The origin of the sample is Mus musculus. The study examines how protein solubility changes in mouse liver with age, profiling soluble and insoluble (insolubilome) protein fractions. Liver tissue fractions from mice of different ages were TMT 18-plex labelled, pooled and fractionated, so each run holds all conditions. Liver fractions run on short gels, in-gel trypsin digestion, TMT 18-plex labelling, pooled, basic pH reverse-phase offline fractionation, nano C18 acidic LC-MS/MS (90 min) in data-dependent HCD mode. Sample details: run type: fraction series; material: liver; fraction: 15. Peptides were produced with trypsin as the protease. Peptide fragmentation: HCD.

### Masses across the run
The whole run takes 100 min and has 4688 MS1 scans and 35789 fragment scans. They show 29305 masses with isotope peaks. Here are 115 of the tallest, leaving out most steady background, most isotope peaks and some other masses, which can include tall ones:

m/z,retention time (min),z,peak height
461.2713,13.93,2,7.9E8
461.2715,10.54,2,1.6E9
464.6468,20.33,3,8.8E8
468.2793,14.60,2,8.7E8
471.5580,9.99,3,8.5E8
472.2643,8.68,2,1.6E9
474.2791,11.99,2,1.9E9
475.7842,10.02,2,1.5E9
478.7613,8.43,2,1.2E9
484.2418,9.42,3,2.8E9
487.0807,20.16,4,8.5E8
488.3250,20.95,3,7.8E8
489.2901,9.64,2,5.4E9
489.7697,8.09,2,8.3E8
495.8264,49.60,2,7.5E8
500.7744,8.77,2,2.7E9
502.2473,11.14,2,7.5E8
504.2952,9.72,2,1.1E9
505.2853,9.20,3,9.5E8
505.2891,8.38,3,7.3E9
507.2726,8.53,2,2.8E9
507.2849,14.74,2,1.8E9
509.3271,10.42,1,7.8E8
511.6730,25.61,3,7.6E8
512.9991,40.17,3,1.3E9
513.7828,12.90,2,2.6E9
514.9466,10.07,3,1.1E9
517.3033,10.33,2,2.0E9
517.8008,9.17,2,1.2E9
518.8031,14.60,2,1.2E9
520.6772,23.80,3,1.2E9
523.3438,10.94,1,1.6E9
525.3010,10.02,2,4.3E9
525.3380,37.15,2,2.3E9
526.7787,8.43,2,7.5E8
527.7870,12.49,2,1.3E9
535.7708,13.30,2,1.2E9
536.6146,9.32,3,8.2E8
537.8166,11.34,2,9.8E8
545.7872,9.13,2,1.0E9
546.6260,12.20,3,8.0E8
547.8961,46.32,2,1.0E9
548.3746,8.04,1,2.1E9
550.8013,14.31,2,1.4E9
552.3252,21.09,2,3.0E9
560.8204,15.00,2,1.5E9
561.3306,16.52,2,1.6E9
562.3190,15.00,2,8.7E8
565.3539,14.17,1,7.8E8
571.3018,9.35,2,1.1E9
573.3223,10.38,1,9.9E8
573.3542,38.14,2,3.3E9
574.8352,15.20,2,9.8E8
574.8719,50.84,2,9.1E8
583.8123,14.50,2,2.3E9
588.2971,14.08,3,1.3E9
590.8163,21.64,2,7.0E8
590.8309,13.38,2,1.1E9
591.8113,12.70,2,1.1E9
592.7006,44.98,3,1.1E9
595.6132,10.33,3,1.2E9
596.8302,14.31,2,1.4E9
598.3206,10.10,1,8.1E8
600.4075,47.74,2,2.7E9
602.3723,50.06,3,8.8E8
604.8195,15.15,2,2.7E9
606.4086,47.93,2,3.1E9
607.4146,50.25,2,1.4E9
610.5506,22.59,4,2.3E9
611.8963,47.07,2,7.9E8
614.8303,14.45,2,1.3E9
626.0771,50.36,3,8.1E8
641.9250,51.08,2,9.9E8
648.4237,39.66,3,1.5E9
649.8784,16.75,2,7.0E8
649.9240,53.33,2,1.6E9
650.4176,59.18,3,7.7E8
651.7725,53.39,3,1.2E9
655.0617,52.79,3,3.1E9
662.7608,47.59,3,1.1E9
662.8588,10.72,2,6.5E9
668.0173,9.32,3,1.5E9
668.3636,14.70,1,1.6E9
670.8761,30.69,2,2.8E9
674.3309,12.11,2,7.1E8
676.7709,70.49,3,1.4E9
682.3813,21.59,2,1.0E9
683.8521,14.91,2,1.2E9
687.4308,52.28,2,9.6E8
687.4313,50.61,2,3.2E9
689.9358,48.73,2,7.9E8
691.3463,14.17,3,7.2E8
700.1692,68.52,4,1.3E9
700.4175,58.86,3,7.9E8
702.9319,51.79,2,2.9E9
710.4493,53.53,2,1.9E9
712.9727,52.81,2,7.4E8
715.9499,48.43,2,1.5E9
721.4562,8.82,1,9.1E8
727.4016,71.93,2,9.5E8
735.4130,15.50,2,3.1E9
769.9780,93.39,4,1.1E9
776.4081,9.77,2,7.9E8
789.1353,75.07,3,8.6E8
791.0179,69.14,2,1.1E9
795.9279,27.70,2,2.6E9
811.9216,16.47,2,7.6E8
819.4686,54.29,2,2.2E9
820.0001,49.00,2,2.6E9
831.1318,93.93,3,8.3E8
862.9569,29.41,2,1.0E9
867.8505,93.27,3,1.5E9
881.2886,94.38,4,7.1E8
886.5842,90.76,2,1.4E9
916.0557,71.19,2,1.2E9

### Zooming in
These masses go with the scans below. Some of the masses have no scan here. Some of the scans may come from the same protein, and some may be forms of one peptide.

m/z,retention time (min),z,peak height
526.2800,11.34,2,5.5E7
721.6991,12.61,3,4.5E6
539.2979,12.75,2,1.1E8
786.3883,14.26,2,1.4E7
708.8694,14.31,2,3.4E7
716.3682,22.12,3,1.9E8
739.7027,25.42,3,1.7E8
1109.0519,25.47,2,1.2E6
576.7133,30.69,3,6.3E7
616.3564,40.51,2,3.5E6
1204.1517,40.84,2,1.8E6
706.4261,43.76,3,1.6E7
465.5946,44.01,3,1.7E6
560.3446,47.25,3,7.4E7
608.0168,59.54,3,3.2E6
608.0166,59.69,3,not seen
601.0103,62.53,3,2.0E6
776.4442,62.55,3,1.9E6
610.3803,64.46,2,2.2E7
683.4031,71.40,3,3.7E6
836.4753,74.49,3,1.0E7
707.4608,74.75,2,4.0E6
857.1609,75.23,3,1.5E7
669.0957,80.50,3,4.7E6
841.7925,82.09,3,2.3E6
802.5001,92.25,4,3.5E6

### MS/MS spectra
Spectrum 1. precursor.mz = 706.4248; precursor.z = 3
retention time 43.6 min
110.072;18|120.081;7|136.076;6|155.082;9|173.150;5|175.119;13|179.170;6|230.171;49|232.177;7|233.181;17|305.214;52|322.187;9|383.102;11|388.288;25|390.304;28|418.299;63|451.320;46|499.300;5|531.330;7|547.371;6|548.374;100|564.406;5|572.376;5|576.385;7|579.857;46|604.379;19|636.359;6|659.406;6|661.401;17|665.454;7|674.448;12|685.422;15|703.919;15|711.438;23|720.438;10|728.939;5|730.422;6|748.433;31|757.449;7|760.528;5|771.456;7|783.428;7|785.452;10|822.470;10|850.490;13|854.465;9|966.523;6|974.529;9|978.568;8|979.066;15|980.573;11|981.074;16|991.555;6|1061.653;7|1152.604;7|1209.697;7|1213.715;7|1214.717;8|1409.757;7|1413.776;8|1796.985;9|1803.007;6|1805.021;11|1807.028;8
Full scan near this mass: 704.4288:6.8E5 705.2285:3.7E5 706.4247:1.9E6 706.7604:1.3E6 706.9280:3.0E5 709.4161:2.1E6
Fragment assignments:
| m/z | ion |
|---|---|
| 136.076 | imm Y |
| 305.214 | whole tag |
| 390.304 | a1 |
| 418.299 | b1 |
| 451.320 | y1 |
| 548.374 | y2 |
| 572.376 | y4++ |
| 576.385 | a2 |
| 604.379 | b2 |
| 659.406 | internal PEK(+304.21) |
| 661.401 | b3 |
| 685.422 | y6++ |
| 703.919 | b7++ |
| 711.438 | y3 |
| 720.438 | a4 |
| 728.939 | y7++ |
| 730.422 | b4-H2O |
| 748.433 | b4 |
| 757.449 | y8++ |
| 785.452 | b8++ |
| 822.470 | internal PEK(+304.21)Y |
| 850.490 | y9++ |
| 974.529 | b6 |
Candidate: (+304.21)-LWGSPEK(+304.21)YPK(+304.21)
Certainty: 99%
Alternative assignments: none close
From: Acetyl-CoA carboxylase 2 (Acacb, E9Q4Z2)

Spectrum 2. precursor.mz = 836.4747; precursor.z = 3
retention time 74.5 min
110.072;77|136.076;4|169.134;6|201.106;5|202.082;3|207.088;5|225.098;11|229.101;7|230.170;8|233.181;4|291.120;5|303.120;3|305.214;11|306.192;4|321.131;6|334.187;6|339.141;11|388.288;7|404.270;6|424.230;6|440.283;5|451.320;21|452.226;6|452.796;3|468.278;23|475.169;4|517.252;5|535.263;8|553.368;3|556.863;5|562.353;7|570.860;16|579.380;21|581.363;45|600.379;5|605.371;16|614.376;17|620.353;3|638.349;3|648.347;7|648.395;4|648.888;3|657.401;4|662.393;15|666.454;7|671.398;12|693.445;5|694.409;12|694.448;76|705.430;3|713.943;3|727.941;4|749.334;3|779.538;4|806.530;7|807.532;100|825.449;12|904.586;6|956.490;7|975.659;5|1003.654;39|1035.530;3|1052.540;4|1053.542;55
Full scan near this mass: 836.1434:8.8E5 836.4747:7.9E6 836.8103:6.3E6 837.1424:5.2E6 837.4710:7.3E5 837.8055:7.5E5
Fragment assignments:
| m/z | ion |
|---|---|
| 110.072 | imm H |
| 136.076 | imm Y |
| 201.106 | internal PM-CO |
| 202.082 | internal SN |
| 207.088 | internal HS-H2O |
| 225.098 | internal HS |
| 229.101 | internal PM |
| 305.214 | whole tag |
| 321.131 | internal HSN-H2O |
| 334.187 | internal PVH |
| 339.141 | internal HSN |
| 440.283 | a1 |
| 451.320 | y1 |
| 452.226 | internal HSNI |
| 468.278 | b1 |
| 475.169 | internal PMMD |
| 535.263 | internal PVHSN |
| 553.368 | a2 |
| 562.353 | y2-NH3 |
| 570.860 | b7++ |
| 579.380 | y2 |
| 581.363 | b2 |
| 605.371 | b8-H2O++ |
| 614.376 | b8++ |
| 648.347 | internal PVHSNI |
| 662.393 | b9-H2O++ |
| 666.454 | a3 |
| 671.398 | b9++ |
| 694.409 | y3 |
| 694.448 | b3 |
| 727.941 | b10++ |
| 779.538 | a4 |
| 807.532 | b4 |
| 825.449 | y4 |
| 904.586 | b5 |
| 956.490 | y5 |
| 975.659 | a6 |
| 1003.654 | b6 |
| 1035.530 | y6-H2O |
| 1053.542 | y6 |
Candidate: (+304.21)-YLILPVHSNIPMMDQK(+304.21)
Certainty: 99%
Alternative assignments: none close
From: ATP-dependent RNA helicase DHX30 (Dhx30, Q99PU8)

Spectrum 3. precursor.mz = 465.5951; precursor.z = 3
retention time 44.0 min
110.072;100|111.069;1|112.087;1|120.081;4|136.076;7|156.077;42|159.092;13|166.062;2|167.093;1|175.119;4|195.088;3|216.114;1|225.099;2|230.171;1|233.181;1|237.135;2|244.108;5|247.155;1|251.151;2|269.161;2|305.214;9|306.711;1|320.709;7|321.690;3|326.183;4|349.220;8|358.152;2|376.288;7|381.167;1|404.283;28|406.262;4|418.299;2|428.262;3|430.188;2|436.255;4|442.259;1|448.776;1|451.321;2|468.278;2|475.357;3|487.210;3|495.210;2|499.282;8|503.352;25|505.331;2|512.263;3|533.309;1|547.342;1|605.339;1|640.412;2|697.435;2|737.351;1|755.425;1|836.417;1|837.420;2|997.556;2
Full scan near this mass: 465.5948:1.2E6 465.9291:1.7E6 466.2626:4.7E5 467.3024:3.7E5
Fragment assignments:
| m/z | ion |
|---|---|
| 110.072 | imm H |
| 156.077 | y1 |
| 159.092 | imm W |
| 167.093 | internal HG-CO |
| 195.088 | internal HG |
| 216.114 | internal GW-CO |
| 237.135 | internal VH |
| 244.108 | internal GW |
| 251.151 | y2-H2O |
| 269.161 | y2 |
| 305.214 | whole tag |
| 320.709 | b3++ |
| 326.183 | y3 |
| 349.220 | b4++ |
| 376.288 | a1 |
| 381.167 | internal HGW |
| 404.283 | b1 |
| 430.188 | internal GWW |
| 442.259 | b5++ |
| 475.357 | a2 |
| 487.210 | internal GWWG |
| 503.352 | b2 |
| 512.263 | y4 |
| 640.412 | b3 |
| 697.435 | b4 |
Candidate: (+304.21)-VVHGWWGIH
Certainty: 99%
Alternative assignments: none close
From: Starch-binding domain-containing protein 1 (Stbd1, Q8C7E7)

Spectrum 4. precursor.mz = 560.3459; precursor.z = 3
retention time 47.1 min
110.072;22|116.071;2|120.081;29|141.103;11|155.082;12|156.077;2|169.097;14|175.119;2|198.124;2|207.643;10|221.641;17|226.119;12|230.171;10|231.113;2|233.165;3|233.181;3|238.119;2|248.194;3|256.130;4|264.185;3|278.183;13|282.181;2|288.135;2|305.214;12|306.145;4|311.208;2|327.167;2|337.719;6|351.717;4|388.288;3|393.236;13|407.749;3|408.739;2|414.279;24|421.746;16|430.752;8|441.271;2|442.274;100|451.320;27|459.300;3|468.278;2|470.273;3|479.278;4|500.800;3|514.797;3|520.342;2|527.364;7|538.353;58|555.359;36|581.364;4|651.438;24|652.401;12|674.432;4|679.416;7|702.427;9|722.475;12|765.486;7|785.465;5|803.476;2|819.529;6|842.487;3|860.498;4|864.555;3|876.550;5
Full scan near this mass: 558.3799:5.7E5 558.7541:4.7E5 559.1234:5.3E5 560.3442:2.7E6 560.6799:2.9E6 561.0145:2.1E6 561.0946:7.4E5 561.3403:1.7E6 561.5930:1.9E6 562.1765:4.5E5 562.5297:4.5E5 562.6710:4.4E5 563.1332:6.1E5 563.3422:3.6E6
Fragment assignments:
| m/z | ion |
|---|---|
| 110.072 | imm H |
| 120.081 | imm F |
| 141.103 | internal PA-CO |
| 155.082 | internal GP |
| 169.097 | internal PA |
| 221.641 | b1++ |
| 226.119 | internal GPA |
| 238.119 | internal TGP-H2O |
| 256.130 | internal TGP |
| 278.183 | b2++ |
| 282.181 | internal PAL |
| 288.135 | internal FTG-H2O |
| 305.214 | whole tag |
| 306.145 | internal FTG |
| 327.167 | internal TGPA |
| 351.717 | b3++ |
| 393.236 | b4-H2O++ |
| 414.279 | a1 |
| 421.746 | b5-H2O++ |
| 430.752 | b5++ |
| 442.274 | b1 |
| 451.320 | y1 |
| 470.273 | b6-H2O++ |
| 479.278 | b6++ |
| 514.797 | b7++ |
| 520.342 | y2-H2O |
| 527.364 | a2 |
| 538.353 | y2 |
| 555.359 | b2 |
| 651.438 | y3 |
| 674.432 | a3 |
| 702.427 | b3 |
| 722.475 | y4 |
| 785.465 | b4-H2O |
| 803.476 | b4 |
| 819.529 | y5 |
| 842.487 | b5-H2O |
| 860.498 | b5 |
| 876.550 | y6 |
Candidate: (+304.21)-HLFTGPALSK(+304.21)
Certainty: 99%
Alternative assignments: none close
From: Fumarylacetoacetase (Fah, P35505)

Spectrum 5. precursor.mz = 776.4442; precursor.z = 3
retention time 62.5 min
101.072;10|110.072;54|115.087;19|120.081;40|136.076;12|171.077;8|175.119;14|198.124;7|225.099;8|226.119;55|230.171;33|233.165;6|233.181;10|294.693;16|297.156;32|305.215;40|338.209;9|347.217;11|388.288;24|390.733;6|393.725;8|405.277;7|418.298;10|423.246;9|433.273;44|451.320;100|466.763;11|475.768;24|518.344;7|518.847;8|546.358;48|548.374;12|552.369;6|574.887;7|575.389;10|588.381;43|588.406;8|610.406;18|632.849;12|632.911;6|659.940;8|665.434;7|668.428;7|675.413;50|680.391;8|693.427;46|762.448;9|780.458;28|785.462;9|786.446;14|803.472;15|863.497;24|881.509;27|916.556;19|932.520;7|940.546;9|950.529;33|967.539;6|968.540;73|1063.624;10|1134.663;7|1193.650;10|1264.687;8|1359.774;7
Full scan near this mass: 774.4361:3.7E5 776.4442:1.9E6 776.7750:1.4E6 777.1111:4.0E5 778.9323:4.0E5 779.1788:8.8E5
Fragment assignments:
| m/z | ion |
|---|---|
| 101.072 | imm Q |
| 110.072 | imm H |
| 120.081 | imm F |
| 198.124 | internal PQ-CO |
| 225.099 | internal SH |
| 226.119 | internal PQ |
| 294.693 | y2++ |
| 297.156 | internal PQA |
| 305.215 | whole tag |
| 338.209 | y3++ |
| 393.725 | y4-NH3++ |
| 405.277 | a1 |
| 433.273 | b1 |
| 451.320 | y1 |
| 546.358 | b2 |
| 588.381 | y2 |
| 665.434 | a3 |
| 675.413 | y3 |
| 680.391 | y9++ |
| 693.427 | b3 |
| 762.448 | b4-H2O |
| 780.458 | b4 |
| 785.462 | y4-H2O |
| 786.446 | y4-NH3 |
| 803.472 | y4 |
| 863.497 | b5-H2O |
| 881.509 | b5 |
| 916.556 | y5 |
| 940.546 | a6 |
| 950.529 | b6-H2O |
| 968.540 | b6 |
| 1063.624 | y6 |
| 1134.663 | y7 |
| 1193.650 | b8 |
| 1264.687 | b9 |
| 1359.774 | y9 |
Candidate: (+304.21)-QLFSTSPQAFLQSHK(+304.21)
Certainty: 99%
Alternative assignments: none close
From: Zinc finger CCHC domain-containing protein 2 (Zcchc2, Q69ZB8)

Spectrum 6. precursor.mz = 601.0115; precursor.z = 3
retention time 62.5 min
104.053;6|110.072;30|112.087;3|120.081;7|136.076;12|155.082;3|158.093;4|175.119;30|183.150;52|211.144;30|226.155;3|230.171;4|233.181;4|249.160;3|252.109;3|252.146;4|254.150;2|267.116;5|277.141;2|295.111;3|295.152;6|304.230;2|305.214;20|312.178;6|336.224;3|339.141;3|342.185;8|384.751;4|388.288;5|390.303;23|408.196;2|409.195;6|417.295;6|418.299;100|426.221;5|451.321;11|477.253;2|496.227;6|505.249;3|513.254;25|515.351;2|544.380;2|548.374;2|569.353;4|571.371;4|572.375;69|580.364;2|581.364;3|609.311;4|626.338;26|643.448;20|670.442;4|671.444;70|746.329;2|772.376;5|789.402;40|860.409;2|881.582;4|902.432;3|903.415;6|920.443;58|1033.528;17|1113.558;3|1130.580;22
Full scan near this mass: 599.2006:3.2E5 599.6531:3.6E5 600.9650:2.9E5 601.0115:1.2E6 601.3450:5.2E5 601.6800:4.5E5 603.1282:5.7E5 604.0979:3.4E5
Fragment assignments:
| m/z | ion |
|---|---|
| 104.053 | imm M |
| 110.072 | imm H |
| 112.087 | imm R-NH3 |
| 136.076 | imm Y |
| 155.082 | internal PG |
| 158.093 | y1-NH3 |
| 175.119 | y1 |
| 183.150 | internal PI-CO |
| 211.144 | internal PI |
| 252.109 | internal NH |
| 254.150 | internal PGV |
| 267.116 | internal MY-CO |
| 295.111 | internal MY |
| 295.152 | y2-NH3 |
| 305.214 | whole tag |
| 312.178 | y2 |
| 339.141 | internal SNH |
| 342.185 | internal PIM |
| 390.303 | a1 |
| 408.196 | internal IMY |
| 409.195 | y3-NH3 |
| 418.299 | b1 |
| 426.221 | y3 |
| 496.227 | y4-NH3 |
| 505.249 | internal PIMY |
| 513.254 | y4 |
| 515.351 | b2 |
| 544.380 | a3 |
| 572.375 | b3 |
| 609.311 | y5-NH3 |
| 626.338 | y5 |
| 643.448 | a4 |
| 671.444 | b4 |
| 772.376 | y6-NH3 |
| 789.402 | y6 |
| 881.582 | b6 |
| 902.432 | y7-H2O |
| 903.415 | y7-NH3 |
| 920.443 | y7 |
| 1033.528 | y8 |
| 1113.558 | y9-NH3 |
| 1130.580 | y9 |
Candidate: (+304.21)-IPGVPIMYLSNHR
Certainty: 99%
Alternative assignments: none close
From: rRNA-processing protein FCF1 homolog (Fcf1, Q9CTH6)

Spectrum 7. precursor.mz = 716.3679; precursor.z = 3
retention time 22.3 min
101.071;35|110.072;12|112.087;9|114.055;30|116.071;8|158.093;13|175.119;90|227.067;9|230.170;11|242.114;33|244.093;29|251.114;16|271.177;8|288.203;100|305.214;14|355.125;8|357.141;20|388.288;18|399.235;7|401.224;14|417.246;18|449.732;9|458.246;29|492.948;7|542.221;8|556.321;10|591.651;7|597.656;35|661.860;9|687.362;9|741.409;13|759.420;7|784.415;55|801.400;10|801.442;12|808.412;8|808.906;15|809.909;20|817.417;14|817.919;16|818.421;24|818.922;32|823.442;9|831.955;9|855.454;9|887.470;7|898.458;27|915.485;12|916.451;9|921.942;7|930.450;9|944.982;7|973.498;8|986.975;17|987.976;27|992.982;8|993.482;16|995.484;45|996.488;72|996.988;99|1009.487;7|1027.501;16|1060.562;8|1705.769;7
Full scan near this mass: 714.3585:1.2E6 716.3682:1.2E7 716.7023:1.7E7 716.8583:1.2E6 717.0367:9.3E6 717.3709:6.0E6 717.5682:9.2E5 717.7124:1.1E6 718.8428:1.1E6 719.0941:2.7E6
Fragment assignments:
| m/z | ion |
|---|---|
| 101.071 | imm Q |
| 112.087 | imm R-NH3 |
| 114.055 | b1 |
| 158.093 | y1-NH3 |
| 175.119 | y1 |
| 242.114 | b2 |
| 244.093 | internal QD |
| 271.177 | y2-NH3 |
| 288.203 | y2 |
| 305.214 | whole tag |
| 357.141 | b3 |
| 399.235 | y3-H2O |
| 401.224 | y6++ |
| 417.246 | y3 |
| 449.732 | y7-NH3++ |
| 458.246 | y7++ |
| 542.221 | b5 |
| 556.321 | y4-NH3 |
| 597.656 | y12+++ |
| 687.362 | y5-NH3 |
| 784.415 | y6-NH3 |
| 801.442 | y6 |
| 823.442 | y11-NH3++ |
| 831.955 | y11++ |
| 887.470 | y12-NH3++ |
| 898.458 | y7-NH3 |
| 915.485 | y7 |
| 921.942 | b13-NH3++ |
| 930.450 | b13++ |
| 944.982 | y13-NH3++ |
| 1027.501 | y8-NH3 |
Candidate: (+42.01)-AQDQGEK(+304.21)ENPMRELR
Certainty: 99%
Alternative assignments: none close
From: Large ribosomal subunit protein uL5 (Rpl11, Q9CXW4)

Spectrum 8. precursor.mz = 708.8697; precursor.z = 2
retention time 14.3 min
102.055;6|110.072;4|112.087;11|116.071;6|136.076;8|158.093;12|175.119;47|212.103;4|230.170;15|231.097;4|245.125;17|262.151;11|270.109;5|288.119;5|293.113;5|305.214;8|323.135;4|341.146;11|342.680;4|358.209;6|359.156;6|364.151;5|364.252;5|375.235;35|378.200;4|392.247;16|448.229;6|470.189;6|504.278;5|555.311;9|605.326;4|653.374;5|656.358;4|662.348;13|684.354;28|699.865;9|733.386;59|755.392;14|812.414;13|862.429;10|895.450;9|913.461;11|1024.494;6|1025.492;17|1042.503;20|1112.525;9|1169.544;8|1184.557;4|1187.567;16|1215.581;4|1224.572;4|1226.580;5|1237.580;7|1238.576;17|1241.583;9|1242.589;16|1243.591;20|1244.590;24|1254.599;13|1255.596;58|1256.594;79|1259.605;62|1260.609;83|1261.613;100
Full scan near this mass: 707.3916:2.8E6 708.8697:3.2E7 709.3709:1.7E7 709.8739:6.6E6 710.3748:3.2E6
Fragment assignments:
| m/z | ion |
|---|---|
| 102.055 | imm E |
| 112.087 | imm R-NH3 |
| 136.076 | imm Y |
| 158.093 | y1-NH3 |
| 175.119 | y1 |
| 245.125 | y2-NH3 |
| 262.151 | y2 |
| 270.109 | internal GTE-H2O |
| 288.119 | internal GTE |
| 305.214 | whole tag |
| 358.209 | y3-NH3 |
| 359.156 | internal EAGT |
| 364.151 | internal YEA |
| 364.252 | a1 |
| 375.235 | y3 |
| 392.247 | b1 |
| 504.278 | y4 |
| 555.311 | b2 |
| 605.326 | y5 |
| 656.358 | a3 |
| 662.348 | y6 |
| 684.354 | b3 |
| 699.865 | prec-H2O++ |
| 733.386 | y7 |
| 755.392 | b4 |
| 812.414 | b5 |
| 862.429 | y8 |
| 895.450 | b6-H2O |
| 913.461 | b6 |
| 1024.494 | b7-H2O |
| 1025.492 | y9 |
| 1042.503 | b7 |
Candidate: (+304.21)-SYEAGTEISR
Certainty: 99%
Alternative assignments: none close
From: Gamma-butyrobetaine dioxygenase (Bbox1, Q924Y0)

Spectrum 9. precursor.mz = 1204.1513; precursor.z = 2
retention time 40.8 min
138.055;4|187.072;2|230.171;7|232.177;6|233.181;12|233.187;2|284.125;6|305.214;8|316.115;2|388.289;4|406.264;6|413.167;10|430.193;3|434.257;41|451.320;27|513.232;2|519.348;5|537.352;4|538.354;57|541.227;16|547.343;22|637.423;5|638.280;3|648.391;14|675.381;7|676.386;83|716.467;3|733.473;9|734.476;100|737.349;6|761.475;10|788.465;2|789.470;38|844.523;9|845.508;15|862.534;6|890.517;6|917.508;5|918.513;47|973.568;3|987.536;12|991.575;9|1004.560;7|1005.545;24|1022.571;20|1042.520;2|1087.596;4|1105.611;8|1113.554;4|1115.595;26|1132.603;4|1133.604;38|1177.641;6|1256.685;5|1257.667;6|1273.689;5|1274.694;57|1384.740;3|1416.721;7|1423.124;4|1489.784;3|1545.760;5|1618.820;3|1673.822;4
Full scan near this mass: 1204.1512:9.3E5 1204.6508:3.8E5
Fragment assignments:
| m/z | ion |
|---|---|
| 187.072 | internal GE |
| 284.125 | internal PGE |
| 305.214 | whole tag |
| 316.115 | internal GEE |
| 406.264 | a1 |
| 413.167 | internal PGEE |
| 434.257 | b1 |
| 451.320 | y1 |
| 519.348 | a2 |
| 538.354 | y2 |
| 541.227 | internal PGEEQ |
| 547.343 | b2 |
| 637.423 | y3 |
| 638.280 | internal PGEEQP |
| 648.391 | a3 |
| 676.386 | b3 |
| 716.467 | y4-H2O |
| 734.476 | y4 |
| 761.475 | a4 |
| 789.470 | b4 |
| 844.523 | y5-H2O |
| 845.508 | y5-NH3 |
| 862.534 | y5 |
| 890.517 | a5 |
| 918.513 | b5 |
| 973.568 | y6-H2O |
| 991.575 | y6 |
| 1005.545 | b6 |
| 1105.611 | a7 |
| 1115.595 | b7-H2O |
| 1133.604 | b7 |
| 1177.641 | y8 |
| 1256.685 | y9-H2O |
| 1257.667 | y9-NH3 |
| 1274.694 | y9 |
| 1384.740 | y10-H2O |
| 1416.721 | b10 |
| 1489.784 | y11 |
| 1545.760 | b11 |
| 1618.820 | y12 |
| 1673.822 | b12 |
Candidate: (+304.21)-ELEIESQPGEEQPVSK(+304.21)
Certainty: 99%
Alternative assignments: none close
From: U3 small nucleolar RNA-associated protein 6 homolog (Utp6, Q8VCY6)

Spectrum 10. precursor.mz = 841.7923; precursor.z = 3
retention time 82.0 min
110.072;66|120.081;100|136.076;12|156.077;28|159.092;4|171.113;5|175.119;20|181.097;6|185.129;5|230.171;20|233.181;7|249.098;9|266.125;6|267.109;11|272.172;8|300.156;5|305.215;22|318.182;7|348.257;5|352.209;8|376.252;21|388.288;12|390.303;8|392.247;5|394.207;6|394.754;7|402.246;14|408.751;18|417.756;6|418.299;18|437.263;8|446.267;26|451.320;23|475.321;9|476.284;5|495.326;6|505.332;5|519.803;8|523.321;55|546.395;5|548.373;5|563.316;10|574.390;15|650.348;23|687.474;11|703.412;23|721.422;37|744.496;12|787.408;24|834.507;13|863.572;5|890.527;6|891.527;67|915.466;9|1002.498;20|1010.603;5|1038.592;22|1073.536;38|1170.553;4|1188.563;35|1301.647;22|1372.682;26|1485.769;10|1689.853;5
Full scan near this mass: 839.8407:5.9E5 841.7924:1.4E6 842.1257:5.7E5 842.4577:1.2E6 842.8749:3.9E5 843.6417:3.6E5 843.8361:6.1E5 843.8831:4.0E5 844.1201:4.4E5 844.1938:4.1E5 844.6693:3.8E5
Fragment assignments:
| m/z | ion |
|---|---|
| 110.072 | imm H |
| 120.081 | imm F |
| 171.113 | internal LG |
| 175.119 | y1 |
| 185.129 | internal LA |
| 266.125 | internal QH |
| 300.156 | internal ALD |
| 305.215 | whole tag |
| 318.182 | internal LGF |
| 348.257 | a1 |
| 376.252 | b1 |
| 394.207 | y7++ |
| 476.284 | y4 |
| 495.326 | a2 |
| 523.321 | b2 |
| 563.316 | y5 |
| 650.348 | y6 |
| 703.412 | b4-H2O |
| 721.422 | b4 |
| 787.408 | y7 |
| 834.507 | b5 |
| 891.527 | b6 |
| 915.466 | y8 |
| 1002.498 | y9 |
| 1010.603 | a7 |
| 1038.592 | b7 |
| 1073.536 | y10 |
| 1170.553 | y11-H2O |
| 1188.563 | y11 |
| 1301.647 | y12 |
| 1372.682 | y13 |
| 1485.769 | y14 |
| 1689.853 | y16 |
Candidate: (+304.21)-AFPTLGFLALDASQHSSLSTR
Certainty: 99%
Alternative assignments: none close
From: Thioredoxin domain-containing protein 15 (Txndc15, Q6P6J9)

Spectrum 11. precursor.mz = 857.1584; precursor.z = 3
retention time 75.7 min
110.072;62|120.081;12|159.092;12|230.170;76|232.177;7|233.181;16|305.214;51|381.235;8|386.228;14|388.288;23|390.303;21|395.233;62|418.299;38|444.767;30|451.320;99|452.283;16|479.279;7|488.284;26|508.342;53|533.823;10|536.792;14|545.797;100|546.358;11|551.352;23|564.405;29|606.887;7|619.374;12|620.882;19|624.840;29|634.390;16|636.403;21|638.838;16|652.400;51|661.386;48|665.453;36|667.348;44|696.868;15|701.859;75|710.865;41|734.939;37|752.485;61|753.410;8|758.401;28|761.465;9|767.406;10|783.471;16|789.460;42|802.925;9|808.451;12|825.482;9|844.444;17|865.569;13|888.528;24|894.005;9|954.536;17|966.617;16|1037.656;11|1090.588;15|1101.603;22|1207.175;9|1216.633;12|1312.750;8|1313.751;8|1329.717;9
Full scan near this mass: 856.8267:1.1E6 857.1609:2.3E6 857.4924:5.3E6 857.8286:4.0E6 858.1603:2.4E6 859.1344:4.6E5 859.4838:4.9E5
Fragment assignments:
| m/z | ion |
|---|---|
| 120.081 | imm F |
| 305.214 | whole tag |
| 390.303 | a1 |
| 418.299 | b1 |
| 451.320 | y1 |
| 508.342 | y2 |
| 546.358 | b2 |
| 619.374 | y3-NH3 |
| 620.882 | b5++ |
| 636.403 | y3 |
| 661.386 | b3 |
| 734.939 | b7++ |
| 783.471 | y4 |
| 808.451 | b4 |
| 894.005 | b10++ |
| 954.536 | y6 |
| 1101.603 | y7 |
| 1216.633 | y8 |
| 1329.717 | y9 |
Candidate: (+304.21)-LQDFK(+304.21)LDFGNFQGK(+304.21)
Certainty: 99%
Alternative assignments: none close
From: Gamma-glutamylcyclotransferase (Ggct, Q9D7X8)

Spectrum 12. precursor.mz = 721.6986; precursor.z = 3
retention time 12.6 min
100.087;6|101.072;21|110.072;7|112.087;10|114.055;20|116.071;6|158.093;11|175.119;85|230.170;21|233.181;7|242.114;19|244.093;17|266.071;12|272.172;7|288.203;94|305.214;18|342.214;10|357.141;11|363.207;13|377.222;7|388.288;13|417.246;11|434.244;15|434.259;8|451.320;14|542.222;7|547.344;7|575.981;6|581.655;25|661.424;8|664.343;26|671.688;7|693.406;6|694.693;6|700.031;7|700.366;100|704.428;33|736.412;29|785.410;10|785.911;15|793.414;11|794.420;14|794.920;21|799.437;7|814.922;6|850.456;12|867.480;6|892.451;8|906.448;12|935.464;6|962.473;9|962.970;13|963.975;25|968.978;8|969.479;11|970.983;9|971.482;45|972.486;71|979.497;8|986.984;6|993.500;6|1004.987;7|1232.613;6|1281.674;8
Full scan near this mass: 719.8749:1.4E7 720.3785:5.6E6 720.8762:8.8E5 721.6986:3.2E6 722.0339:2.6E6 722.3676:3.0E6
Relative to scan 7, this peptide measures about 15.99 Da heavier. Shared peaks include scan 7's b1, b2, b3, b5, y1, y2 and y3.
Fragment assignments:
| m/z | ion |
|---|---|
| 101.072 | imm Q |
| 112.087 | imm R-NH3 |
| 114.055 | b1 |
| 158.093 | y1-NH3 |
| 175.119 | y1 |
| 242.114 | b2 |
| 288.203 | y2 |
| 305.214 | whole tag |
| 357.141 | b3 |
| 417.246 | y3 |
| 542.222 | b5 |
| 700.366 | prec-CH4SO+++ |
| 867.480 | y7-CH4SO |
| 1232.613 | b8 |
Candidate: (+42.01)-AQDQGEK(+304.21)ENPM(+15.99)RELR
Certainty: 99%
Alternative assignments: none close
From: Large ribosomal subunit protein uL5 (Rpl11, Q9CXW4)

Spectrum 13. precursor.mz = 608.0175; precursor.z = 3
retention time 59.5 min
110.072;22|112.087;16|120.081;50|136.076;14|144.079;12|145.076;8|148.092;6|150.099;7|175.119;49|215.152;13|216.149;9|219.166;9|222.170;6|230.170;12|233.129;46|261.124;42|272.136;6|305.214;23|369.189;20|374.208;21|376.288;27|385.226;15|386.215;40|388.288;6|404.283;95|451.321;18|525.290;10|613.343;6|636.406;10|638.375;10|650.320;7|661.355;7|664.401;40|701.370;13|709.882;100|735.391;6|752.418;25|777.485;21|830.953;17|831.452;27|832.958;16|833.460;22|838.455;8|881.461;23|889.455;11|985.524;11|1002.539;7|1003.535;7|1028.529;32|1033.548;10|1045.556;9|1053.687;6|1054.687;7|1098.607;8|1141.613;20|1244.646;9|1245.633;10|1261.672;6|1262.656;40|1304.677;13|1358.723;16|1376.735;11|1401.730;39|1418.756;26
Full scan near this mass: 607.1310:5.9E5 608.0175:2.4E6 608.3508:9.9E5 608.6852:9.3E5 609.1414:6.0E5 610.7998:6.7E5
Fragment assignments:
| m/z | ion |
|---|---|
| 112.087 | imm R-NH3 |
| 120.081 | imm F |
| 136.076 | imm Y |
| 175.119 | y1 |
| 233.129 | internal PY-CO |
| 261.124 | internal PY |
| 272.136 | y2-NH3 |
| 305.214 | whole tag |
| 369.189 | y3-NH3 |
| 374.208 | internal PYL |
| 376.288 | a1 |
| 385.226 | y6++ |
| 386.215 | y3 |
| 404.283 | b1 |
| 525.290 | y4-NH3 |
| 636.406 | a3 |
| 638.375 | y5-NH3 |
| 650.320 | internal PYLFE |
| 661.355 | y10++ |
| 664.401 | b3 |
| 701.370 | y11-NH3++ |
| 709.882 | y11++ |
| 752.418 | y6-NH3 |
| 777.485 | b4 |
| 881.461 | y7-NH3 |
| 1028.529 | y8-NH3 |
| 1045.556 | y8 |
| 1141.613 | y9-NH3 |
| 1304.677 | y10-NH3 |
| 1401.730 | y11-NH3 |
| 1418.756 | y11 |
Candidate: (+304.21)-VPYLFENLRPNR
Certainty: 99%
Alternative assignments: none close
From: Tripartite motif-containing 30D (Trim30d, E9PWL0)

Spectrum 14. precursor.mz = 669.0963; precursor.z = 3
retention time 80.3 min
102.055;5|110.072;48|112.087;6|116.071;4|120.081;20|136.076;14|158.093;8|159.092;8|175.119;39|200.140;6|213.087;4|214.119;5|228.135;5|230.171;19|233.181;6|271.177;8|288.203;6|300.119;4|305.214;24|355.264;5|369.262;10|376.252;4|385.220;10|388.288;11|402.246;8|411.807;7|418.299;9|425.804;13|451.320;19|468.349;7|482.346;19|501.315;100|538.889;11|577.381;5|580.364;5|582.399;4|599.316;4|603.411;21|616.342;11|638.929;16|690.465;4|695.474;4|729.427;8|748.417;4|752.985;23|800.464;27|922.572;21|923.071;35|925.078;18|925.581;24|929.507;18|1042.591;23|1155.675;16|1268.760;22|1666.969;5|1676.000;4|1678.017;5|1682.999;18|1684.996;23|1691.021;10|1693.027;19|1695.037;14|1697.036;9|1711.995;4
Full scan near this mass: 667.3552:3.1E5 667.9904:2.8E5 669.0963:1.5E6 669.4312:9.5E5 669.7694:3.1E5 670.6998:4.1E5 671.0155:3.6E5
Fragment assignments:
| m/z | ion |
|---|---|
| 102.055 | imm E |
| 112.087 | imm R-NH3 |
| 158.093 | y1-NH3 |
| 175.119 | y1 |
| 200.140 | internal NI-CO |
| 214.119 | internal VN |
| 228.135 | internal NI |
| 271.177 | y2-NH3 |
| 288.203 | y2 |
| 305.214 | whole tag |
| 369.262 | b1++ |
| 385.220 | y3-NH3 |
| 402.246 | y3 |
| 425.804 | b2++ |
| 482.346 | b3++ |
| 501.315 | y4 |
| 538.889 | b4++ |
| 599.316 | y5-NH3 |
| 603.411 | b5++ |
| 616.342 | y5 |
| 638.929 | b6++ |
| 695.474 | b7++ |
| 729.427 | y6 |
| 752.985 | b8++ |
| 800.464 | y7 |
| 929.507 | y8 |
| 1042.591 | y9 |
| 1155.675 | y10 |
| 1268.760 | y11 |
Candidate: (+304.21)-K(+304.21)LLLEALDVNIR
Certainty: 99%
Alternative assignments: none close
From: Gamma-butyrobetaine dioxygenase (Bbox1, Q924Y0)

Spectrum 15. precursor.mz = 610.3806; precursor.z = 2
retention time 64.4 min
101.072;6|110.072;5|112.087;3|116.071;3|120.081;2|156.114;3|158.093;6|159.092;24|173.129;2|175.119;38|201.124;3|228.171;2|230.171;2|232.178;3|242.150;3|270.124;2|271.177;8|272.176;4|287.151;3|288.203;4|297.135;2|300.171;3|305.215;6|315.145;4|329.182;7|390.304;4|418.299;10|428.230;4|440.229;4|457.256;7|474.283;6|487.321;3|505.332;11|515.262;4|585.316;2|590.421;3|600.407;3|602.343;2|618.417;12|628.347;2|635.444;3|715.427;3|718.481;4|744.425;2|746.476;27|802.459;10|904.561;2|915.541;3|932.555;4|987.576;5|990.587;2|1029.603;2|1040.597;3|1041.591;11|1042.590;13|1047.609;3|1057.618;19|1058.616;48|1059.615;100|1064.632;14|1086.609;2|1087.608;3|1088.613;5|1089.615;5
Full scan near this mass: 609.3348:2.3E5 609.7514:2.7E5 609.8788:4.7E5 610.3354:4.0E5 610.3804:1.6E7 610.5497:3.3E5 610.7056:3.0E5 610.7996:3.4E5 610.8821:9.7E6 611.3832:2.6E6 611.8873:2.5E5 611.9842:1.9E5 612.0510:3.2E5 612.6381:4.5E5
Fragment assignments:
| m/z | ion |
|---|---|
| 101.072 | imm Q |
| 112.087 | imm R-NH3 |
| 158.093 | y1-NH3 |
| 159.092 | imm W |
| 175.119 | y1 |
| 271.177 | y2-NH3 |
| 288.203 | y2 |
| 305.215 | whole tag |
| 329.182 | internal SLQ |
| 390.304 | a1 |
| 418.299 | b1 |
| 428.230 | internal LQW |
| 457.256 | y3-NH3 |
| 474.283 | y3 |
| 487.321 | b2-H2O |
| 505.332 | b2 |
| 515.262 | internal SLQW |
| 585.316 | y4-NH3 |
| 590.421 | a3 |
| 600.407 | b3-H2O |
| 602.343 | y4 |
| 618.417 | b3 |
| 715.427 | y5 |
| 718.481 | a4 |
| 746.476 | b4 |
| 802.459 | y6 |
| 904.561 | a5 |
| 932.555 | b5 |
Candidate: (+304.21)-ISLQWLR
Certainty: 99%
Alternative assignments: none close
From: Dipeptidyl peptidase 4 (Dpp4, P28843)

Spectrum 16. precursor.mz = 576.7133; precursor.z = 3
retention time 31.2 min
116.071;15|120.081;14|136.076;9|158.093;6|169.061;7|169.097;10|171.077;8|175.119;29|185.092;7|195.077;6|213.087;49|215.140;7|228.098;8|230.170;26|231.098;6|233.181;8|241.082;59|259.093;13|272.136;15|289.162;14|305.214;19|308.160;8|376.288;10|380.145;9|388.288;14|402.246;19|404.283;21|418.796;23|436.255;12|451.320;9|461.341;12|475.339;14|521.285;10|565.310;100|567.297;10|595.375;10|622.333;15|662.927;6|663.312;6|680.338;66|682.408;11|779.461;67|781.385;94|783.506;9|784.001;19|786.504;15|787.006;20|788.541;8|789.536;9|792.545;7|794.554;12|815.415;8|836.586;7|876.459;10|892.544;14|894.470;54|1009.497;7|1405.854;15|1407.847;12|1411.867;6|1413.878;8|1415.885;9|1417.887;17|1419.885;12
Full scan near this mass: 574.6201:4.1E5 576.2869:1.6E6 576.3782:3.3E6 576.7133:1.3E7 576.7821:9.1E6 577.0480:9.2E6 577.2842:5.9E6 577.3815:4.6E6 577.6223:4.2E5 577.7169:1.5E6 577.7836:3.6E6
Fragment assignments:
| m/z | ion |
|---|---|
| 305.214 | whole tag |
| 376.288 | a1 |
| 404.283 | b1 |
| 418.796 | b2++ |
| 451.320 | y1 |
| 475.339 | b3++ |
| 595.375 | y3 |
| 662.927 | y7++ |
| 682.408 | y4 |
| 779.461 | y5 |
| 836.586 | b2 |
| 892.544 | y6 |
Candidate: (+304.21)-VK(+304.21)LPSGSK(+304.21)
Certainty: 99%
Alternative assignments: none close
From: Large ribosomal subunit protein uL2 (Rpl8, P62918)

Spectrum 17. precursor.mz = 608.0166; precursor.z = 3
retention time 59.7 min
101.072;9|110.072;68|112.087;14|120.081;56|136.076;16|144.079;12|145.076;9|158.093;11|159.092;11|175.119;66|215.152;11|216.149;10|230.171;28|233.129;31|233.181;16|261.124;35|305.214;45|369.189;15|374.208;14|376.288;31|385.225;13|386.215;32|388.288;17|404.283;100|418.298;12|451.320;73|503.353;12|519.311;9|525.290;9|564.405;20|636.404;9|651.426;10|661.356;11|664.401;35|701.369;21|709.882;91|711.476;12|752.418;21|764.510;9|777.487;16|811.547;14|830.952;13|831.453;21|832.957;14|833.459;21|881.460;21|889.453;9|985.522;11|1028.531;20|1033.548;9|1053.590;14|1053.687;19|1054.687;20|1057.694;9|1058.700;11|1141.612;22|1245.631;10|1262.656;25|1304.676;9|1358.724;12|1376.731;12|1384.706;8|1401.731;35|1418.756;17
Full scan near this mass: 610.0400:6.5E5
The same precursor as scan 13 and at about the same time. Shared peaks include scan 13's b3, b4, y1, y3, y6++, y10++, y11 and y11++.
Fragment assignments:
| m/z | ion |
|---|---|
| 112.087 | imm R-NH3 |
| 120.081 | imm F |
| 136.076 | imm Y |
| 158.093 | y1-NH3 |
| 175.119 | y1 |
| 233.129 | internal PY-CO |
| 261.124 | internal PY |
| 305.214 | whole tag |
| 369.189 | y3-NH3 |
| 374.208 | internal PYL |
| 376.288 | a1 |
| 385.225 | y6++ |
| 386.215 | y3 |
| 404.283 | b1 |
| 525.290 | y4-NH3 |
| 636.404 | a3 |
| 661.356 | y10++ |
| 664.401 | b3 |
| 701.369 | y11-NH3++ |
| 709.882 | y11++ |
| 752.418 | y6-NH3 |
| 777.487 | b4 |
| 881.460 | y7-NH3 |
| 1028.531 | y8-NH3 |
| 1053.590 | b6 |
| 1141.612 | y9-NH3 |
| 1304.676 | y10-NH3 |
| 1401.731 | y11-NH3 |
| 1418.756 | y11 |
Candidate: (+304.21)-VPYLFENLRPNR
Certainty: 99%
Alternative assignments: none close
From: Tripartite motif-containing 30D (Trim30d, E9PWL0)

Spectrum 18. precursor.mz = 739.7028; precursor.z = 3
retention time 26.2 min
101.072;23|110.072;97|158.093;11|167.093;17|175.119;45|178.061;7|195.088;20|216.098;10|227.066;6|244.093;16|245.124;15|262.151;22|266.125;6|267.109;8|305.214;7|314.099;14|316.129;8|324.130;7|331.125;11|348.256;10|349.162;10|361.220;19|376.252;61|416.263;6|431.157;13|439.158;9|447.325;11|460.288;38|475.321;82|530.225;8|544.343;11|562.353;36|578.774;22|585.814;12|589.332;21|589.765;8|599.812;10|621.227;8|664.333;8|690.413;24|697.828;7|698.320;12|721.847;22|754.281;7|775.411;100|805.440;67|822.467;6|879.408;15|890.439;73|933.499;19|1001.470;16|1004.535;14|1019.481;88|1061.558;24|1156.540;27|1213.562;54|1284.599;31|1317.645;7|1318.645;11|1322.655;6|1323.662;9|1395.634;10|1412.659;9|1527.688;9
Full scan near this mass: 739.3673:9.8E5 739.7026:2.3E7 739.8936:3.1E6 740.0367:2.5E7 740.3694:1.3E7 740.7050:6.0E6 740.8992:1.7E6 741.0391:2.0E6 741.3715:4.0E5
Fragment assignments:
| m/z | ion |
|---|---|
| 101.072 | imm Q |
| 110.072 | imm H |
| 158.093 | y1-NH3 |
| 167.093 | internal GH-CO |
| 175.119 | y1 |
| 195.088 | internal GH |
| 216.098 | internal SQ |
| 244.093 | internal QD |
| 245.124 | y2-NH3 |
| 262.151 | y2 |
| 266.125 | internal AGH |
| 267.109 | internal HE |
| 305.214 | whole tag |
| 316.129 | internal WE |
| 324.130 | internal GHE |
| 331.125 | internal SQD |
| 348.256 | a1 |
| 361.220 | y3 |
| 376.252 | b1 |
| 431.157 | internal EDW |
| 439.158 | internal GHED |
| 447.325 | a2 |
| 460.288 | y4 |
| 475.321 | b2 |
| 530.225 | internal DWEV |
| 544.343 | b3-H2O |
| 562.353 | b3 |
| 578.774 | y9++ |
| 589.332 | y5 |
| 599.812 | b9++ |
| 664.333 | b10++ |
| 690.413 | b4 |
| 697.828 | y12-H2O++ |
| 698.320 | y12-NH3++ |
| 721.847 | b11++ |
| 775.411 | y6 |
| 805.440 | b5 |
| 879.408 | b13++ |
| 890.439 | y7 |
| 933.499 | b6 |
| 1001.470 | y8-H2O |
| 1004.535 | b7 |
| 1019.481 | y8 |
| 1061.558 | b8 |
| 1156.540 | y9 |
| 1213.562 | y10 |
| 1284.599 | y11 |
| 1395.634 | y12-NH3 |
| 1412.659 | y12 |
| 1527.688 | y13 |
Candidate: (+304.21)-AVSQDQAGHEDWEVVSR
Certainty: 99%
Alternative assignments: none close
From: Starch-binding domain-containing protein 1 (Stbd1, Q8C7E7)

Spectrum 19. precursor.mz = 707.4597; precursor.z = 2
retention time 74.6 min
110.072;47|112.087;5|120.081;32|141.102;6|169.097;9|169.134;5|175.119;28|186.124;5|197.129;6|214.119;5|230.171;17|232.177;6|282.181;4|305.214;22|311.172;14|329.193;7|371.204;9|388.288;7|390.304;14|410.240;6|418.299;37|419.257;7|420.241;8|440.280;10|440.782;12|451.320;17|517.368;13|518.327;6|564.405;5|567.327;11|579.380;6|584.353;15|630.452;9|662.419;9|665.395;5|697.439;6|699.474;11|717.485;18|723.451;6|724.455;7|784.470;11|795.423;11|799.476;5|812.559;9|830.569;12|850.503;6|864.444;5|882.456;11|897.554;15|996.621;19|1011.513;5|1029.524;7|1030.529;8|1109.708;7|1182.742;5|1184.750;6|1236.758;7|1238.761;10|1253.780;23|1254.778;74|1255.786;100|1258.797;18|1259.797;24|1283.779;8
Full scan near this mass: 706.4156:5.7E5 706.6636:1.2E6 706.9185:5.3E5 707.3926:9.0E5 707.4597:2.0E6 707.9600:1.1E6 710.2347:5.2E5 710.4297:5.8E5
Fragment assignments:
| m/z | ion |
|---|---|
| 112.087 | imm R-NH3 |
| 175.119 | y1 |
| 305.214 | whole tag |
| 311.172 | internal PVN |
| 371.204 | y3-NH3 |
| 390.304 | a1 |
| 410.240 | internal PVNV |
| 418.299 | b1 |
| 517.368 | b2 |
| 567.327 | y5-NH3 |
| 584.353 | y5 |
| 630.452 | b3 |
| 697.439 | y6 |
| 699.474 | b4-H2O |
| 717.485 | b4 |
| 784.470 | y7 |
| 812.559 | b5-H2O |
| 830.569 | b5 |
| 897.554 | y8 |
| 996.621 | y9 |
Candidate: (+304.21)-LVLSLPVNVR
Certainty: 99%
Alternative assignments: none close
From: DBH-like monooxygenase protein 1 (Moxd1, Q9CXI3)

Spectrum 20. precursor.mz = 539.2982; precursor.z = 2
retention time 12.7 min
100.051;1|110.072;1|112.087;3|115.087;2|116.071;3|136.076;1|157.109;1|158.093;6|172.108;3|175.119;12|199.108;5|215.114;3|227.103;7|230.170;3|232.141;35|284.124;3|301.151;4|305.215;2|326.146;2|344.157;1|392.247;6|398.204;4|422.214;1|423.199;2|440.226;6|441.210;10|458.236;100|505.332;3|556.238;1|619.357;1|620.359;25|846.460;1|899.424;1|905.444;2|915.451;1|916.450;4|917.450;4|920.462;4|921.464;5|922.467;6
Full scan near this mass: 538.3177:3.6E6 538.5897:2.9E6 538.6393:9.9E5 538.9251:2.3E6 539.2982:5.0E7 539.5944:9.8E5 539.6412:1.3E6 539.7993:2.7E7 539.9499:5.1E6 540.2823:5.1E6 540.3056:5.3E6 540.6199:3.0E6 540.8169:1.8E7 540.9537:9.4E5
Fragment assignments:
| m/z | ion |
|---|---|
| 112.087 | imm R-NH3 |
| 157.109 | y1-H2O |
| 158.093 | y1-NH3 |
| 175.119 | y1 |
| 199.108 | internal PE-CO |
| 215.114 | y2-NH3 |
| 227.103 | internal PE |
| 232.141 | y2 |
| 284.124 | internal PEG |
| 305.215 | whole tag |
| 344.157 | y3-NH3 |
| 392.247 | b1 |
| 440.226 | y4-H2O |
| 441.210 | y4-NH3 |
| 458.236 | y4 |
| 505.332 | b2 |
| 556.238 | y5-NH3 |
| 620.359 | b3 |
| 846.460 | b5 |
Candidate: (+304.21)-SLDPEGR
Certainty: 98%
Alternative assignments: none close
From: TBC1 domain family member 15 (Tbc1d15, Q9CXF4)

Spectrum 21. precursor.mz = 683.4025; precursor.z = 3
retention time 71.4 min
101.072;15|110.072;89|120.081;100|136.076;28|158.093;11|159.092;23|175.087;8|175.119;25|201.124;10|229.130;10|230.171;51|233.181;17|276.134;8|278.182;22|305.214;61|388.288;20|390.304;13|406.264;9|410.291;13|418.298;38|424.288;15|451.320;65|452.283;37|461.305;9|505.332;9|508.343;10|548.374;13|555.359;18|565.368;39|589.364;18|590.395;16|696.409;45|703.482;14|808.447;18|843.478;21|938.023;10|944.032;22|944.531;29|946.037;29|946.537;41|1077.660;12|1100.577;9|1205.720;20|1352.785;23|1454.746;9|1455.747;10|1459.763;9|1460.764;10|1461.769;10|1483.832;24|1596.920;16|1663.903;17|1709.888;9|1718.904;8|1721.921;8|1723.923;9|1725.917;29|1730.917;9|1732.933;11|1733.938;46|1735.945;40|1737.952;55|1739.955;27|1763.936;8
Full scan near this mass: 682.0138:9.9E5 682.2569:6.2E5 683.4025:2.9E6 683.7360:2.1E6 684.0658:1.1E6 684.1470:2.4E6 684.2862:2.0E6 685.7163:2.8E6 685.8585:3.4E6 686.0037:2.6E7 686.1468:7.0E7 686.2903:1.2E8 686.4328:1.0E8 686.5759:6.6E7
Fragment assignments:
| m/z | ion |
|---|---|
| 101.072 | imm Q |
| 120.081 | imm F |
| 305.214 | whole tag |
| 410.291 | y4++ |
| 424.288 | a1 |
| 451.320 | y1 |
| 452.283 | b1 |
| 565.368 | b2 |
| 590.395 | y2-NH3 |
| 696.409 | b3 |
| 703.482 | y3-NH3 |
| 843.478 | b4 |
| 1077.660 | y6 |
| 1100.577 | b6 |
| 1205.720 | y7 |
| 1352.785 | y8 |
| 1483.832 | y9 |
| 1596.920 | y10 |
Candidate: (+304.21)-FLMFQEEVLRK(+304.21)
Certainty: 99%
Alternative assignments: none close
From: Activating signal cointegrator 1 complex subunit 1 (Ascc1, Q9D8Z1)

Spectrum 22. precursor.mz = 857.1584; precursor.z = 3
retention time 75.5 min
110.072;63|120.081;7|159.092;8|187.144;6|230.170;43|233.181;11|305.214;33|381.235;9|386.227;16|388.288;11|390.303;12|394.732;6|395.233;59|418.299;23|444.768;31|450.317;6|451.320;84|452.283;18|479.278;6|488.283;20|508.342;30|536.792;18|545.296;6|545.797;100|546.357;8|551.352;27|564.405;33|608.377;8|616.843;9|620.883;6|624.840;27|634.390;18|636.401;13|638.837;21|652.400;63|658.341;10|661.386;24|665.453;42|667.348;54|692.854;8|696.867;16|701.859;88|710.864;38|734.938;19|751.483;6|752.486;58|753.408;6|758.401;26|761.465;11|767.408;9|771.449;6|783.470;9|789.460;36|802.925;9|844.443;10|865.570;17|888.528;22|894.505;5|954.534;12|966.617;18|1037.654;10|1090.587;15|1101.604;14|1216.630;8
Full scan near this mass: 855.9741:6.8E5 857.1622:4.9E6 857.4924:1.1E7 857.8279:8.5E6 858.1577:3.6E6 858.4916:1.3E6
Same precursor as scan 11 and at about the same time. The peaks in common include scan 11's b7++, y1, y2, y3, y4, y6, y7 and y8.
Fragment assignments:
| m/z | ion |
|---|---|
| 120.081 | imm F |
| 305.214 | whole tag |
| 390.303 | a1 |
| 418.299 | b1 |
| 451.320 | y1 |
| 508.342 | y2 |
| 546.357 | b2 |
| 620.883 | b5++ |
| 636.401 | y3 |
| 661.386 | b3 |
| 734.938 | b7++ |
| 783.470 | y4 |
| 954.534 | y6 |
| 1101.604 | y7 |
| 1216.630 | y8 |
Candidate: (+304.21)-LQDFK(+304.21)LDFGNFQGK(+304.21)
Certainty: 99%
Alternative assignments: none close
From: Gamma-glutamylcyclotransferase (Ggct, Q9D7X8)

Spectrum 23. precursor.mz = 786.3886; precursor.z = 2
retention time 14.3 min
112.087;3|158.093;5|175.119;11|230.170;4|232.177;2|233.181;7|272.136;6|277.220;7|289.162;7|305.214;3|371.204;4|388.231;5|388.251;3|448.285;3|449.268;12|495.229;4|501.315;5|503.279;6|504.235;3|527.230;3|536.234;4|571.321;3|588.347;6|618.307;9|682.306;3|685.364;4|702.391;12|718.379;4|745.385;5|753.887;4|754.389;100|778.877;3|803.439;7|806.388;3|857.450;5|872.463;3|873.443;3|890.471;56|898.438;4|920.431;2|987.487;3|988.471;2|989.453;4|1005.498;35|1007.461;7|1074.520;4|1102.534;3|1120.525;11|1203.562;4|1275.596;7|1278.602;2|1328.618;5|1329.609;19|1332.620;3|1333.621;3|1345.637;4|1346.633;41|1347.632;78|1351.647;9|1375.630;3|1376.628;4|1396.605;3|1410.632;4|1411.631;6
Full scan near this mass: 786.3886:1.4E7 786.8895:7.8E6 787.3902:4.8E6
Fragment assignments:
| m/z | ion |
|---|---|
| 112.087 | imm R-NH3 |
| 158.093 | y1-NH3 |
| 175.119 | y1 |
| 272.136 | y3-NH3 |
| 289.162 | y3 |
| 305.214 | whole tag |
| 371.204 | y4-NH3 |
| 388.231 | y4 |
| 501.315 | y5 |
| 503.279 | b2-CH4SO |
| 571.321 | y6-NH3 |
| 588.347 | y6 |
| 618.307 | b3-CH4SO |
| 682.306 | b3 |
| 685.364 | y7-NH3 |
| 702.391 | y7 |
| 754.389 | prec-CH4SO++ |
| 803.439 | y8 |
| 806.388 | b5-CH4SO |
| 872.463 | y9-H2O |
| 873.443 | y9-NH3 |
| 890.471 | y9 |
| 920.431 | b6-CH4SO |
| 987.487 | y10-H2O |
| 988.471 | y10-NH3 |
| 1005.498 | y10 |
| 1007.461 | b7-CH4SO |
| 1120.525 | y11 |
Candidate: (+304.21)-M(+15.99)DDSTNSLVGGR
Certainty: 99%
Alternative assignments: none close
From: Starch-binding domain-containing protein 1 (Stbd1, Q8C7E7)

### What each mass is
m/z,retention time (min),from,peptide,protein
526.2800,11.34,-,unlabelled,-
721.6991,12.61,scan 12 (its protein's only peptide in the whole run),(+42.01)-AQDQGEK(+304.21)ENPM(+15.99)RELR,Rpl11 (rests on one peptide)
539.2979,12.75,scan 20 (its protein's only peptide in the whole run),(+304.21)-SLDPEGR,Tbc1d15 (rests on one peptide)
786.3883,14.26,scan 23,(+304.21)-M(+15.99)DDSTNSLVGGR,Stbd1
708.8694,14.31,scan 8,(+304.21)-SYEAGTEISR,Bbox1
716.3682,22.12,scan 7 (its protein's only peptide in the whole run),(+42.01)-AQDQGEK(+304.21)ENPMRELR,Rpl11 (rests on one peptide)
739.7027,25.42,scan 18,(+304.21)-AVSQDQAGHEDWEVVSR,Stbd1
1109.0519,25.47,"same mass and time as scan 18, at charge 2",(+304.21)-AVSQDQAGHEDWEVVSR,Stbd1
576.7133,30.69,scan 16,(+304.21)-VK(+304.21)LPSGSK(+304.21),Rpl8
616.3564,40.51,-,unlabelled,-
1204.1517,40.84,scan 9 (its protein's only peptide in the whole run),(+304.21)-ELEIESQPGEEQPVSK(+304.21),Utp6 (rests on one peptide)
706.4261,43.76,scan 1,(+304.21)-LWGSPEK(+304.21)YPK(+304.21),Acacb
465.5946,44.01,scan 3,(+304.21)-VVHGWWGIH,Stbd1
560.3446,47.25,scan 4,(+304.21)-HLFTGPALSK(+304.21),Fah
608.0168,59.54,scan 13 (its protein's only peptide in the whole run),(+304.21)-VPYLFENLRPNR,Trim30d (rests on one peptide)
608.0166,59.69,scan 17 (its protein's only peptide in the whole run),(+304.21)-VPYLFENLRPNR,Trim30d (rests on one peptide)
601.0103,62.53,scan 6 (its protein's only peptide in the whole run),(+304.21)-IPGVPIMYLSNHR,Fcf1 (rests on one peptide)
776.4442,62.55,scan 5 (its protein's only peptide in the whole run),(+304.21)-QLFSTSPQAFLQSHK(+304.21),Zcchc2 (rests on one peptide)
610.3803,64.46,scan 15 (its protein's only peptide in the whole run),(+304.21)-ISLQWLR,Dpp4 (rests on one peptide)
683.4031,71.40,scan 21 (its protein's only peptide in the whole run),(+304.21)-FLMFQEEVLRK(+304.21),Ascc1 (rests on one peptide)
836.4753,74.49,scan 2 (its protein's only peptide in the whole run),(+304.21)-YLILPVHSNIPMMDQK(+304.21),Dhx30 (rests on one peptide)
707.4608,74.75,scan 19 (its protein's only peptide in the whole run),(+304.21)-LVLSLPVNVR,Moxd1 (rests on one peptide)
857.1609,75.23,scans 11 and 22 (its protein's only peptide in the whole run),(+304.21)-LQDFK(+304.21)LDFGNFQGK(+304.21),Ggct (rests on one peptide)
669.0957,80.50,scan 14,(+304.21)-K(+304.21)LLLEALDVNIR,Bbox1
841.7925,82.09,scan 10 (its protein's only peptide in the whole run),(+304.21)-AFPTLGFLALDASQHSSLSTR,Txndc15 (rests on one peptide)
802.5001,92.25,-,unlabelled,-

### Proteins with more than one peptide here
- Scans 3, 18 and 23: 3 peptides of Starch-binding domain-containing protein 1 (Stbd1, Q8C7E7). These scans cover residues 177-193, 217-228 and 330-338 of its 338 residues.
- Scans 8 and 14: 2 peptides of Gamma-butyrobetaine dioxygenase (Bbox1, Q924Y0). These scans cover residues 52-63 and 351-360 of its 387 residues.